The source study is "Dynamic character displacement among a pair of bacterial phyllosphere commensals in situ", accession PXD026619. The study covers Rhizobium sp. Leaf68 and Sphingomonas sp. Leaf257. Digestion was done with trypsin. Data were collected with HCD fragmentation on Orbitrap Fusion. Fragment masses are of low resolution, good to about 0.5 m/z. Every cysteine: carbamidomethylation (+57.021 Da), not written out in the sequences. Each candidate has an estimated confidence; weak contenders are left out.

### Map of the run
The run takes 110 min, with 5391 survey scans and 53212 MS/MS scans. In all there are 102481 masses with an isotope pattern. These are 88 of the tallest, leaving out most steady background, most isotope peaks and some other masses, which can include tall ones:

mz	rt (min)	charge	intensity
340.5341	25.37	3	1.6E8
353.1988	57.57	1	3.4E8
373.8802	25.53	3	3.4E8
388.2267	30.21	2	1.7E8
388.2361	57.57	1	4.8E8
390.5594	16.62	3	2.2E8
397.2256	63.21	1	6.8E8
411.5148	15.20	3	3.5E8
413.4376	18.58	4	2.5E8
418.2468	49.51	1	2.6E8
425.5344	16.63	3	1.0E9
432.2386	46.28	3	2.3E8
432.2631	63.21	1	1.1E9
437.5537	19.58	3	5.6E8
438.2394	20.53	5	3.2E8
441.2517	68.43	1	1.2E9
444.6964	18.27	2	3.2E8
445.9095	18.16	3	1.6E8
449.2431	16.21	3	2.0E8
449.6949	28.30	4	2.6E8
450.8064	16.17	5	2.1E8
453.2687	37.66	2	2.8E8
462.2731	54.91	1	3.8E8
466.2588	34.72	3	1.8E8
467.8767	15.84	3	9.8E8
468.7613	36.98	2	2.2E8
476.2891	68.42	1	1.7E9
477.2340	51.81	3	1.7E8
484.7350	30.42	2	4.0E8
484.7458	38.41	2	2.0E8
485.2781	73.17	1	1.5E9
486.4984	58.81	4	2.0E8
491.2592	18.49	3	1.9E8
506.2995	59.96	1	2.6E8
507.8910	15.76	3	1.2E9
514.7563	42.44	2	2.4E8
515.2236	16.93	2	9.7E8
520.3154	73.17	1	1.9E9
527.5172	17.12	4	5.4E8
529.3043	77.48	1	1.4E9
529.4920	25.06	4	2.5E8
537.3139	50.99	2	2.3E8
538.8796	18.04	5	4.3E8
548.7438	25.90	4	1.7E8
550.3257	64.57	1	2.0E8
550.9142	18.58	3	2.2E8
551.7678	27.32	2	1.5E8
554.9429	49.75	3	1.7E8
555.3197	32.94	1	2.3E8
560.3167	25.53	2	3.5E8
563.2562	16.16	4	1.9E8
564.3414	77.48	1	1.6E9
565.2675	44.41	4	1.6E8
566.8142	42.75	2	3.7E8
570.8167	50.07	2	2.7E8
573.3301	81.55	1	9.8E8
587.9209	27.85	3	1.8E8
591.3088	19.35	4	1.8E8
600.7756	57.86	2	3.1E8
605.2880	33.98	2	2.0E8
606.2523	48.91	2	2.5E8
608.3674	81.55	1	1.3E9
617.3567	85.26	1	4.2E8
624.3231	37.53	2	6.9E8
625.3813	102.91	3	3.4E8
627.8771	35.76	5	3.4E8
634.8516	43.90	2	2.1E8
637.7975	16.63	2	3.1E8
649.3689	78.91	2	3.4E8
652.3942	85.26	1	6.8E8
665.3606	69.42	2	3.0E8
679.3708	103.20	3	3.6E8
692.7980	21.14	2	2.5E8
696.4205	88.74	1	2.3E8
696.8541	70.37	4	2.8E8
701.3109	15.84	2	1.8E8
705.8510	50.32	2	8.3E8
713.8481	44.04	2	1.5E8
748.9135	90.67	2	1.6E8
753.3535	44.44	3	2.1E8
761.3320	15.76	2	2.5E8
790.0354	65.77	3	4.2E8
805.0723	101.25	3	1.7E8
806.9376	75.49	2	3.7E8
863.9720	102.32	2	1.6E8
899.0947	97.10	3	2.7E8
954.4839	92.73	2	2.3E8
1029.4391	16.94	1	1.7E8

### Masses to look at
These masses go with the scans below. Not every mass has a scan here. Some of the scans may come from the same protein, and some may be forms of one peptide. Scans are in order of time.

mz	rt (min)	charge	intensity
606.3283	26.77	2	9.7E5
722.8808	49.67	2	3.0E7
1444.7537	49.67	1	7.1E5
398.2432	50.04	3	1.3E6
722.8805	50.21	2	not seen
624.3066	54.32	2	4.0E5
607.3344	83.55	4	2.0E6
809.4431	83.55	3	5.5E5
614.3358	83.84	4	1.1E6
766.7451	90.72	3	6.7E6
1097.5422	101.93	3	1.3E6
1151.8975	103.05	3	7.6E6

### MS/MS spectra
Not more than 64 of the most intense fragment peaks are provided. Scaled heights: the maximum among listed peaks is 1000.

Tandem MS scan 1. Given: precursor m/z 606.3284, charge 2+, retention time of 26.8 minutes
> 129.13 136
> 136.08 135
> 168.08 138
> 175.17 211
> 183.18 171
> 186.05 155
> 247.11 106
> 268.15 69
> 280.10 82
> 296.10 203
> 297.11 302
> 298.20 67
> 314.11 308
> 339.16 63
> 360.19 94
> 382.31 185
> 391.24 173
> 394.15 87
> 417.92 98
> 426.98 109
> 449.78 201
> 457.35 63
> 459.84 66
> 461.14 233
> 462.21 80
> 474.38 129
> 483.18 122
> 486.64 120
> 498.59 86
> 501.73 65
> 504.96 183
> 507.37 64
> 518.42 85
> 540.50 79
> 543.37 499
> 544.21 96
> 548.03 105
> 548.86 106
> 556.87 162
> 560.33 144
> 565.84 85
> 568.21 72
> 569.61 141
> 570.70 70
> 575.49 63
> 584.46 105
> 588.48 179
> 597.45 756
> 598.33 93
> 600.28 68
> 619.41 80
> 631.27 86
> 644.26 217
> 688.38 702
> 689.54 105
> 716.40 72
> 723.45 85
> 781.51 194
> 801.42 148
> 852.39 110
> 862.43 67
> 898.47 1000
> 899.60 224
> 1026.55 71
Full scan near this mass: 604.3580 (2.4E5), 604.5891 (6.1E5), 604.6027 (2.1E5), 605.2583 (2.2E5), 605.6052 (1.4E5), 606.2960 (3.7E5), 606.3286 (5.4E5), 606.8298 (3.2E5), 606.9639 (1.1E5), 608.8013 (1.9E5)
Ions assigned:
- 168.08: b2-H2O
- 175.17: y1
- 186.05: b2
- 296.10: b3-H2O
- 297.11: b3-NH3
- 314.11: b3
- 394.15: b4-NH3
- 449.78: y10++
- 461.14: y5
- 462.21: y5 isotope
- 507.37: b5-NH3
- 560.33: y6
- 597.45: precursor-H2O++
- 631.27: y7
- 688.38: y8
- 689.54: y8 isotope
- 801.42: y9
- 862.43: b10-NH3
- 898.47: y10
- 899.60: y10 isotope
- 1026.55: y11
Best candidate: QGQPIGAVGATGR, 0.99
Protein: M23 family metallopeptidase (HKX05_12650, A0A7Y7UTB8, Sphingomonas sanguinis)

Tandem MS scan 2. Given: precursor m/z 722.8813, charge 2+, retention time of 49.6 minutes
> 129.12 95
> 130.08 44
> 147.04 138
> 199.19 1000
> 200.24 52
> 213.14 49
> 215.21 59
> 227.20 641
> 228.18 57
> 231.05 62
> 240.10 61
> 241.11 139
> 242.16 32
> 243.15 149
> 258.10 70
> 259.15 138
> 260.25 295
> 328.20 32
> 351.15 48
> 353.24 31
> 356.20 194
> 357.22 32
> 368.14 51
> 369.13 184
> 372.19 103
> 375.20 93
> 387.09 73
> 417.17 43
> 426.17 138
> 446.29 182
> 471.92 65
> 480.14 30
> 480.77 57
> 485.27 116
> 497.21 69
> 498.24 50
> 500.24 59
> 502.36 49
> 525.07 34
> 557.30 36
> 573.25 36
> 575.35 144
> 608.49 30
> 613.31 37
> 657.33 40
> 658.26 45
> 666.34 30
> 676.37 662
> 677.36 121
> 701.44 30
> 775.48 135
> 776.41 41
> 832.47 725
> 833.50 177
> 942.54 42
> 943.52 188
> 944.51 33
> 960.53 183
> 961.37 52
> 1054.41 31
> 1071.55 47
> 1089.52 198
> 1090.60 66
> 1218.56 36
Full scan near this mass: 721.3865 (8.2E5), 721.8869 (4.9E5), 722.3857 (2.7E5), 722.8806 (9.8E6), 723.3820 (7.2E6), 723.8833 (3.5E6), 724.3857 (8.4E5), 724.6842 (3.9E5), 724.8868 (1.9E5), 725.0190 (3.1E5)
Ions assigned:
- 129.12: y1-H2O
- 147.04: y1
- 199.19: a2
- 227.20: b2
- 243.15: y2-NH3
- 260.25: y2
- 328.20: a3
- 356.20: b3
- 375.20: y3
- 446.29: y4
- 480.77: y9++
- 485.27: b4
- 557.30: y5-H2O
- 575.35: y5
- 613.31: b5
- 666.34: y12++
- 676.37: y6
- 677.36: y6 isotope
- 775.48: y7
- 776.41: y7 isotope
- 832.47: y8
- 833.50: y8 isotope
- 942.54: y9-H2O
- 943.52: y9-NH3
- 944.51: y9-NH3 isotope
- 960.53: y9
- 961.37: y9 isotope
- 1071.55: y10-H2O
- 1089.52: y10
- 1090.60: y10 isotope
- 1218.56: y11
Best candidate: LLEEQGVTEADLK, 0.99
Protein: Pyruvate dehydrogenase E1 component subunit alpha (pdhA, A0A147J320, Sphingomonas sanguinis)

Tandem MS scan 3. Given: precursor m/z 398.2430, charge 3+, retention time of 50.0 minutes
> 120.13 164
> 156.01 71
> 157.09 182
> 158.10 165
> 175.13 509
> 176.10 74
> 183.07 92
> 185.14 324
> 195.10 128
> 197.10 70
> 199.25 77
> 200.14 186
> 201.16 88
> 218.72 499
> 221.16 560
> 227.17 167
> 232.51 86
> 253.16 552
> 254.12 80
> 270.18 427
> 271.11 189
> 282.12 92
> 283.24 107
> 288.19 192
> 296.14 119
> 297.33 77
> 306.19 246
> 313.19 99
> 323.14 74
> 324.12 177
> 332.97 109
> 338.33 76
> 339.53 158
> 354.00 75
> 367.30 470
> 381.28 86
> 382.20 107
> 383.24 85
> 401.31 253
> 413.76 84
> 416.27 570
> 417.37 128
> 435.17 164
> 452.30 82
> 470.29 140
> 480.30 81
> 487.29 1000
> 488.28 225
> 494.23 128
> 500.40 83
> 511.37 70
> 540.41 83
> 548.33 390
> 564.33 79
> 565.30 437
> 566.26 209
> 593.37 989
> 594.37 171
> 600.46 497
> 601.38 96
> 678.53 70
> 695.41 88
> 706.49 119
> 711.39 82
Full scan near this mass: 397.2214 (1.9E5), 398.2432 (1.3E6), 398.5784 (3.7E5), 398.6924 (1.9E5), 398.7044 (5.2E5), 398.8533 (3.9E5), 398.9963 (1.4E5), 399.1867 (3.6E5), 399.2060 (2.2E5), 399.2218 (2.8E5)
Ions assigned:
- 157.09: y1-H2O
- 175.13: y1
- 253.16: b2-NH3
- 270.18: b2
- 288.19: y2
- 354.00: b6++
- 367.30: b3
- 413.76: y7++
- 416.27: y3
- 417.37: y3 isotope
- 470.29: y4-NH3
- 487.29: y4
- 488.28: y4 isotope
- 540.41: y9++
- 593.37: b5
- 594.37: b5 isotope
- 600.46: y5
- 601.38: y5 isotope
- 706.49: b6
Best candidate: LRPPELAQIR, 0.99
Protein: M23 family metallopeptidase (HKX05_12650, A0A7Y7UTB8, Sphingomonas sanguinis)

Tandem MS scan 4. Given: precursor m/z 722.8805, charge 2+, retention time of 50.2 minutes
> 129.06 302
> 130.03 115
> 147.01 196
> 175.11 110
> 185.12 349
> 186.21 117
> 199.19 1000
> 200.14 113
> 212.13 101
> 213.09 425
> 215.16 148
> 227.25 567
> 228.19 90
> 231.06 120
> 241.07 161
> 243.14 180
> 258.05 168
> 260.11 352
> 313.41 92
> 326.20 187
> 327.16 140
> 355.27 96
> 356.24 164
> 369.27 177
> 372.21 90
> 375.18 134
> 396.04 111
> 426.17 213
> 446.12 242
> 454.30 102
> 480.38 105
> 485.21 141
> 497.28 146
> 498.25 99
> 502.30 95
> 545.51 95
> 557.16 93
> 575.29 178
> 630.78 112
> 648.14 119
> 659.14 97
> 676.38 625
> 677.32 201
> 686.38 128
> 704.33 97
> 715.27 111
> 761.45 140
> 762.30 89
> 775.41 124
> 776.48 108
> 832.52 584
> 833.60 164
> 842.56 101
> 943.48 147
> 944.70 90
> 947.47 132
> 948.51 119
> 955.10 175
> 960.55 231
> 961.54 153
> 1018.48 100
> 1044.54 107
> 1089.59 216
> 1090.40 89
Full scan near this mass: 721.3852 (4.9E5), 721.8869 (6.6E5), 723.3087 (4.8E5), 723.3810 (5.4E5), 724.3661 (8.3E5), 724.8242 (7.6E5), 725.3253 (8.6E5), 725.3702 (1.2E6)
The same precursor as scan 2. Recurring here: that scan's y2, y3, y5, y6, y7, y8, y9 and y10.
Ions assigned:
- 129.06: y1-H2O
- 147.01: y1
- 199.19: a2
- 227.25: b2
- 260.11: y2
- 356.24: b3
- 375.18: y3
- 485.21: b4
- 545.51: y10++
- 575.29: y5
- 676.38: y6
- 677.32: y6 isotope
- 775.41: y7
- 832.52: y8
- 833.60: y8 isotope
- 943.48: y9-NH3
- 960.55: y9
- 961.54: y9 isotope
- 1089.59: y10
- 1090.40: y10 isotope
Best candidate: LLEEQGVTEADLK, 0.99
Protein: Pyruvate dehydrogenase E1 component subunit alpha (pdhA, A0A147J320, Sphingomonas sanguinis)

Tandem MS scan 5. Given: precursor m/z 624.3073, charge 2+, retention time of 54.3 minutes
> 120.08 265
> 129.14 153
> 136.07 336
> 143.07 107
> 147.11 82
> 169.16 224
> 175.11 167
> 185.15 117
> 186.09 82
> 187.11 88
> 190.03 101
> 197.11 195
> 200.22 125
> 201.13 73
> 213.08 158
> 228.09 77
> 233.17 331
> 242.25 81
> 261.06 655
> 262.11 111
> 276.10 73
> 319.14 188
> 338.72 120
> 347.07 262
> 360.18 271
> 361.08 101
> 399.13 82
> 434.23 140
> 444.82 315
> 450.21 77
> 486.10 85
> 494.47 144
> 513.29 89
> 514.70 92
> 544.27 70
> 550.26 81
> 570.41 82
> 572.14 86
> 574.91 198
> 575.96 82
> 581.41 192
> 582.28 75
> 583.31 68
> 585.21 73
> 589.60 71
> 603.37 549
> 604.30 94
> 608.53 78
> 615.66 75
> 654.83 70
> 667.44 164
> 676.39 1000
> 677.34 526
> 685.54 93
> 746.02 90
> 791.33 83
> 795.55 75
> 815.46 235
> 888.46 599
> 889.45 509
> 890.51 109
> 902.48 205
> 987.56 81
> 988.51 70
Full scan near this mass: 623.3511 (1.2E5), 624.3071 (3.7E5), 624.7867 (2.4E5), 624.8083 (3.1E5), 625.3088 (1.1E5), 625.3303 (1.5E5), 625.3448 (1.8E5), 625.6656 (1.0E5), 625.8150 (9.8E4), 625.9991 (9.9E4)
Ions assigned:
- 120.08: imm F
- 175.11: y1
- 233.17: a2
- 261.06: b2
- 338.72: y5++
- 360.18: b3
- 444.82: y7++
- 450.21: y3
- 494.47: y8++
- 544.27: a5
- 572.14: b5
- 676.39: y5
- 677.34: y5 isotope
- 791.33: y6
- 888.46: y7
- 987.56: y8
Best candidate: YPVPDPEFQR, 0.90
Protein: M23 family metallopeptidase (HKX05_12650, A0A7Y7UTB8, Sphingomonas sanguinis)

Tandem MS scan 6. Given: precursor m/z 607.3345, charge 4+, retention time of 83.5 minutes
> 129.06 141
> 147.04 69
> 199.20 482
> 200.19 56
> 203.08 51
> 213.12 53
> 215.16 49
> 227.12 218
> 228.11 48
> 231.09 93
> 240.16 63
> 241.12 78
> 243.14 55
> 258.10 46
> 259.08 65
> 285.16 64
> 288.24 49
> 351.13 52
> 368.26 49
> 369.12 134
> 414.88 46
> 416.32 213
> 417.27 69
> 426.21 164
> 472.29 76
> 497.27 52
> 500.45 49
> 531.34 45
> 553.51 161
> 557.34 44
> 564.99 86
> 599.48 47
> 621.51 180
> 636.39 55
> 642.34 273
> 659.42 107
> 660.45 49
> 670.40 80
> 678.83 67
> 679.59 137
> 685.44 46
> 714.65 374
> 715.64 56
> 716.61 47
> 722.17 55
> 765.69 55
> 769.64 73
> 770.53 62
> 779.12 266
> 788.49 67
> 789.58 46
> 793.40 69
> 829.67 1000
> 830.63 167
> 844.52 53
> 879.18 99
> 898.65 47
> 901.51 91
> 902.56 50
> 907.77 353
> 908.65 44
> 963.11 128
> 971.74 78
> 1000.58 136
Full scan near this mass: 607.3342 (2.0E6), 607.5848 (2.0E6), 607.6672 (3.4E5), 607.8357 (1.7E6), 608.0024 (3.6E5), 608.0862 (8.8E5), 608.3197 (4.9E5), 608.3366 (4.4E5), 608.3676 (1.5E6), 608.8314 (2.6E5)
Compared with scan 2, this peptide measures about 981.56 Da heavier. Recurring here: scan 2's b2 and y1. Shifted by that mass, divided by the ion's charge: that scan's y9++ to 971.74 (y17++ here).
Ions assigned:
- 129.06: y1-H2O
- 147.04: y1
- 199.20: a2
- 227.12: b2
- 416.32: y3
- 417.27: y3 isotope
- 531.34: y4
- 553.51: y14+++
- 564.99: y9++
- 621.51: y10++
- 642.34: y5-NH3 or a6
- 659.42: y5
- 660.45: y5 isotope
- 670.40: b6
- 678.83: y11++
- 714.65: y12++
- 779.12: y13++
- 788.49: y6
- 829.67: y14++
- 879.18: y15++
- 901.51: y7
- 902.56: y7 isotope
- 907.77: y16++
- 971.74: y17++
- 1000.58: y8
Best candidate: LLEEQGVTEADLKVLEQDIRK, 0.99
Protein: Pyruvate dehydrogenase E1 component subunit alpha (pdhA, A0A147J320, Sphingomonas sanguinis)

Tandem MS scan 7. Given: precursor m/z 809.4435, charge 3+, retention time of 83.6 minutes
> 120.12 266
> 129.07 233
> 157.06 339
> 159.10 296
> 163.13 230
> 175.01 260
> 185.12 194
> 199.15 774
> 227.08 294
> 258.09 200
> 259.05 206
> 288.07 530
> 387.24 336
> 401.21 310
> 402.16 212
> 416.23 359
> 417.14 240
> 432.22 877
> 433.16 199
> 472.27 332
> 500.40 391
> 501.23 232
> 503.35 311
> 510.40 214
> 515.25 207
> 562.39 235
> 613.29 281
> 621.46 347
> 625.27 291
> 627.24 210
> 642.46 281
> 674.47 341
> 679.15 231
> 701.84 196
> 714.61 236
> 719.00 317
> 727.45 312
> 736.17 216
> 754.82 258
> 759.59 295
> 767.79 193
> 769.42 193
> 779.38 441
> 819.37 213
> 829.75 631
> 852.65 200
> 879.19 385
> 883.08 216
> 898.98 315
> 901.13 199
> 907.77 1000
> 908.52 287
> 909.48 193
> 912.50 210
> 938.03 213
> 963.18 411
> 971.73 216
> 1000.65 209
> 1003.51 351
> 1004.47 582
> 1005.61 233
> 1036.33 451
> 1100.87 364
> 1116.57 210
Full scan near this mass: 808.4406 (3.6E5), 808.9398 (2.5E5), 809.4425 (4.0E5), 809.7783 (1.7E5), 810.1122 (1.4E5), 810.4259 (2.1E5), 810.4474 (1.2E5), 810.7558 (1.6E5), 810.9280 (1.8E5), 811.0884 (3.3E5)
The same neutral mass as scan 6, in a different charge state and at about the same time. The peaks in common include scan 6's y10++, y11++, y12++, y13++, y14++, y15++, y16++ and y17++.
Ions assigned:
- 129.07: y1-H2O
- 199.15: a2
- 227.08: b2
- 416.23: y3
- 613.29: b5
- 621.46: y10++
- 679.15: y11++
- 714.61: y12++
- 769.42: b7
- 779.38: y13++
- 829.75: y14++
- 879.19: y15++
- 907.77: y16++
- 971.73: y17++
- 1000.65: y8
- 1036.33: y18++
- 1100.87: y19++
Best candidate: LLEEQGVTEADLKVLEQDIRK, 0.99
Protein: Pyruvate dehydrogenase E1 component subunit alpha (pdhA, A0A147J320, Sphingomonas sanguinis)

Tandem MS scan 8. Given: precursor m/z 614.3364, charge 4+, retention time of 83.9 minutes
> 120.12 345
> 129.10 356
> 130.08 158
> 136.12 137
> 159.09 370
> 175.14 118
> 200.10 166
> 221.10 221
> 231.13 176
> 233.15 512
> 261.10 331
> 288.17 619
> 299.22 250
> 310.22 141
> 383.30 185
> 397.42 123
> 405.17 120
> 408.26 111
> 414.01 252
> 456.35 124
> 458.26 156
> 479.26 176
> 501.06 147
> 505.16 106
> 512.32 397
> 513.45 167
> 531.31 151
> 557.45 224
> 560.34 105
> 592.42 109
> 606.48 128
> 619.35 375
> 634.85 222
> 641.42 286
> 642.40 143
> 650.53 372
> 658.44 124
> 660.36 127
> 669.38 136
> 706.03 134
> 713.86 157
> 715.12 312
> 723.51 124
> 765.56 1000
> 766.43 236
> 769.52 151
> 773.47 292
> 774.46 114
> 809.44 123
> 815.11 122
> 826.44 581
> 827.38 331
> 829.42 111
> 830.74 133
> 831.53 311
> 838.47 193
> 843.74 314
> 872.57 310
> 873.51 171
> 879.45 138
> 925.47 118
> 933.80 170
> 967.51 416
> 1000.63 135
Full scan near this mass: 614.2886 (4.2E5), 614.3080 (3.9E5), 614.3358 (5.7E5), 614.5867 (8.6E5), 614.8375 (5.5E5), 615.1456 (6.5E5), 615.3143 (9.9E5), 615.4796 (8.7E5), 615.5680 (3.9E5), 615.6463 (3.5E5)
Ions assigned:
- 129.10: a1
- 175.14: y1
- 288.17: y2
- 383.30: b3
- 414.01: b7++
- 501.06: y8++
- 512.32: b4
- 513.45: b4 isotope
- 531.31: y4
- 557.45: y9++
- 641.42: b5
- 642.40: b5 isotope
- 650.53: y11++
- 660.36: y5
- 715.12: y12++
- 765.56: y13++
- 769.52: b6
- 773.47: y6
- 774.46: y6 isotope
- 809.44: b7-NH3
- 815.11: y14++
- 826.44: b7
- 827.38: b7 isotope
- 843.74: y15++
- 872.57: y7
- 873.51: y7 isotope
- 925.47: b8
- 1000.63: y8
Best candidate: RLLEEQGVTEADLKVLEQDIR, 0.99
Protein: Pyruvate dehydrogenase E1 component subunit alpha (pdhA, A0A147J320, Sphingomonas sanguinis)

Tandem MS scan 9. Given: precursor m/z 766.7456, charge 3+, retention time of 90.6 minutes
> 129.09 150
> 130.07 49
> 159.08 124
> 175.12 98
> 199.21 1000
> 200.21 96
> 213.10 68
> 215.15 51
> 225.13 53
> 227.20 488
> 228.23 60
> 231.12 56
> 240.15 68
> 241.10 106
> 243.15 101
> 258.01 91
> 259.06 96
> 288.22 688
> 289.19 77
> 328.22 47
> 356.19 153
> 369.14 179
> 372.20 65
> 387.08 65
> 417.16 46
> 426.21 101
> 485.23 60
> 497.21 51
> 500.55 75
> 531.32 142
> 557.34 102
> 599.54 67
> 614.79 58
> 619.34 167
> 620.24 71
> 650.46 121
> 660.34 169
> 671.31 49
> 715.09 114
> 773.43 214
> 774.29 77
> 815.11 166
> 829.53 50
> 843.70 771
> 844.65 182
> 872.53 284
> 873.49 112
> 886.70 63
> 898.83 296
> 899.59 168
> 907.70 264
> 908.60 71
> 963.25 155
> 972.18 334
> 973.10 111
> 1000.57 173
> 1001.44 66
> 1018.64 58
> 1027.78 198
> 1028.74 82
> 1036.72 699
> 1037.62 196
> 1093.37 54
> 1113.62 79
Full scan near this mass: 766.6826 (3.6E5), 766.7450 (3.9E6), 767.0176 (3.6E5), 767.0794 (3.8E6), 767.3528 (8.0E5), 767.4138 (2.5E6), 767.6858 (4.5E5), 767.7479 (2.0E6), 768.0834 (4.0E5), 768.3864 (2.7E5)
Against scan 7, this peptide measures about 128.09 Da lighter. Recurring here: that scan's b2. Moved by the same mass, divided by the ion's charge: scan 7's b5 to 485.23 (b4 here), y3 to 288.22 (y2 here), y8 to 872.53 (y7 here), y11++ to 614.79 (y10++ here), y12++ to 650.46 (y11++ here).
Ions assigned:
- 175.12: y1
- 199.21: a2
- 227.20: b2
- 243.15: b4++
- 288.22: y2
- 328.22: a3
- 356.19: b3
- 485.23: b4
- 531.32: y4
- 614.79: y10++
- 650.46: y11++
- 660.34: y5
- 715.09: y12++
- 773.43: y6
- 774.29: y6 isotope
- 815.11: y14++
- 843.70: y15++
- 872.53: y7
- 873.49: y7 isotope
- 907.70: y16++
- 963.25: y17-H2O++
- 972.18: y17++
- 1000.57: y8
- 1001.44: y8 isotope
- 1027.78: y18-H2O++
- 1036.72: y18++
- 1093.37: y19++
- 1113.62: y9
Best candidate: LLEEQGVTEADLKVLEQDIR, 0.99
Protein: Pyruvate dehydrogenase E1 component subunit alpha (pdhA, A0A147J320, Sphingomonas sanguinis)

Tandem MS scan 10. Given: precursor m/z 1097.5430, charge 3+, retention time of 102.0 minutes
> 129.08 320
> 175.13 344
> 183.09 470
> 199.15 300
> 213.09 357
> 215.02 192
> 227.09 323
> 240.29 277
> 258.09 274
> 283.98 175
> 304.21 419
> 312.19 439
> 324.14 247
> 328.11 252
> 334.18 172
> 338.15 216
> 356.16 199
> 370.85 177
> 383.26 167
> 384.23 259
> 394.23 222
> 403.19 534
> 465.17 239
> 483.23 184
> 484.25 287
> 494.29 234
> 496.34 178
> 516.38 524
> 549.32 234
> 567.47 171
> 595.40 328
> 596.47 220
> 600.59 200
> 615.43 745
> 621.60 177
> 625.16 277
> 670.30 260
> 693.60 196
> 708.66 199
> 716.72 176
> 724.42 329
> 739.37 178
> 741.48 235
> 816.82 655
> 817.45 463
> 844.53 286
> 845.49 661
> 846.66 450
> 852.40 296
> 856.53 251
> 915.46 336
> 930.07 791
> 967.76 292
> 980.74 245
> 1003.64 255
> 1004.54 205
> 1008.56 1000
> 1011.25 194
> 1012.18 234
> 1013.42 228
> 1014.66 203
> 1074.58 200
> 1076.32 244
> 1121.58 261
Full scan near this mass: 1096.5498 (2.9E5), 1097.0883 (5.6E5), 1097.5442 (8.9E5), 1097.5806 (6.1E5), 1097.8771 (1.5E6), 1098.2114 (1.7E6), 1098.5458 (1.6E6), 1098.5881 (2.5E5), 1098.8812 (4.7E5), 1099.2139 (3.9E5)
Ions assigned:
- 129.08: b2++
- 175.13: y1
- 304.21: y2
- 338.15: b3-H2O
- 356.16: b3
- 403.19: y3
- 516.38: y4
- 615.43: y5
- 670.30: b6
- 724.42: b7-NH3
- 741.48: b7
- 816.82: y14++
- 845.49: y7
- 846.66: y7 isotope
- 856.53: b8
- 930.07: y16++
- 980.74: y17++
- 1003.64: b9
- 1004.54: b9 isotope
- 1008.56: y8
- 1012.18: b19-H2O++
- 1074.58: b10
- 1121.58: y9
Best candidate: KQVNEAADFAEQTPEPDVAELYTEVLVER, 0.99
Protein: Pyruvate dehydrogenase E1 component subunit alpha (pdhA, A0A147J320, Sphingomonas sanguinis)

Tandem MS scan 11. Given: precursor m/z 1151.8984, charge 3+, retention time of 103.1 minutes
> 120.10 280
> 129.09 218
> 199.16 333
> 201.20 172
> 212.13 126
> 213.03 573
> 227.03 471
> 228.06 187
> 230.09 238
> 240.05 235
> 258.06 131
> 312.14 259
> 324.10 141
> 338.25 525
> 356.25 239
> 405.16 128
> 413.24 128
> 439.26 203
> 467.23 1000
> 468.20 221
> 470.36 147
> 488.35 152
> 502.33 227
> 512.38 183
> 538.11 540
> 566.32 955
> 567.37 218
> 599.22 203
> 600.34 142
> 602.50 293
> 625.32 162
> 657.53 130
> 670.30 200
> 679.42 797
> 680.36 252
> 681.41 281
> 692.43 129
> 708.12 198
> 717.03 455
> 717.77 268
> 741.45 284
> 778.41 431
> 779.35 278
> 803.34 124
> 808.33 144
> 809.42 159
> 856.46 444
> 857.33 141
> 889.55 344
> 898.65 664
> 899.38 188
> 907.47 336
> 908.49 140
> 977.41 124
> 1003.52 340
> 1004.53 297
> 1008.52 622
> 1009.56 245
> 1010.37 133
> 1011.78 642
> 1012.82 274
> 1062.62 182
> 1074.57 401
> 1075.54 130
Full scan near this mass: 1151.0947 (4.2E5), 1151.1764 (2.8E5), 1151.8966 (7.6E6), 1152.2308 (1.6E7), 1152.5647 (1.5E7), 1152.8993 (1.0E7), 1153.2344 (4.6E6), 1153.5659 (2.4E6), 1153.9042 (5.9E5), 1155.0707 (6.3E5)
Against scan 10, the neutral mass is about 163.07 Da heavier. The peaks in common include scan 10's b2++, b3, b6, b7, b8, b9 and b10. Moved by the same mass: scan 10's y1 to 338.25 (y2 here), y2 to 467.23 (y3 here), y3 to 566.32 (y4 here), y4 to 679.42 (y5 here), y5 to 778.41 (y6 here).
Ions assigned:
- 120.10: imm F
- 129.09: b2++
- 338.25: y2
- 356.25: b3
- 467.23: y3
- 468.20: y3 isotope
- 470.36: b4
- 502.33: b9++
- 538.11: b10++
- 566.32: y4
- 567.37: y4 isotope
- 599.22: b5
- 602.50: b11++
- 670.30: b6
- 679.42: y5
- 680.36: y5 isotope
- 717.03: b13++
- 741.45: b7
- 778.41: y6
- 779.35: y6 isotope
- 856.46: b8
- 857.33: b8 isotope
- 889.55: y7-H2O or y15-H2O++
- 898.65: y15++
- 907.47: y7
- 908.49: y7 isotope
- 1003.52: b9
- 1008.52: y8
- 1009.56: y8 isotope
- 1011.78: y17++
- 1074.57: b10
- 1075.54: b10 isotope
Best candidate: KQVNEAADFAEQTPEPDVAELYTEVLVERY, 0.99
Protein: Pyruvate dehydrogenase E1 component subunit alpha (pdhA, A0A147J320, Sphingomonas sanguinis)

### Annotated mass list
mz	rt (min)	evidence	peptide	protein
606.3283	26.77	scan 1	QGQPIGAVGATGR	M23 family metallopeptidase (A0A7Y7UTB8)
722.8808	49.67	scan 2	LLEEQGVTEADLK	pdhA
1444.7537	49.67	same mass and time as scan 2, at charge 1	LLEEQGVTEADLK	pdhA
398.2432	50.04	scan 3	LRPPELAQIR	M23 family metallopeptidase (A0A7Y7UTB8)
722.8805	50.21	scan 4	LLEEQGVTEADLK	pdhA
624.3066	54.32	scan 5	YPVPDPEFQR	M23 family metallopeptidase (A0A7Y7UTB8)
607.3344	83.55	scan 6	LLEEQGVTEADLKVLEQDIRK	pdhA
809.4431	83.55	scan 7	LLEEQGVTEADLKVLEQDIRK	pdhA
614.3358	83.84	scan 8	RLLEEQGVTEADLKVLEQDIR	pdhA
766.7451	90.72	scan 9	LLEEQGVTEADLKVLEQDIR	pdhA
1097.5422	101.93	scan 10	KQVNEAADFAEQTPEPDVAELYTEVLVER	pdhA
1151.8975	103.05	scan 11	KQVNEAADFAEQTPEPDVAELYTEVLVERY	pdhA

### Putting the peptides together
- Scans 1, 3 and 5: 3 peptides of M23 family metallopeptidase (HKX05_12650, A0A7Y7UTB8, Sphingomonas sanguinis). These scans cover residues 123-142 and 248-260 of its 287 residues.
- Scans 2, 4, 6, 7, 8, 9, 10 and 11: 6 peptides of Pyruvate dehydrogenase E1 component subunit alpha (pdhA, A0A147J320, Sphingomonas sanguinis). These scans cover residues 297-347 of its 347 residues.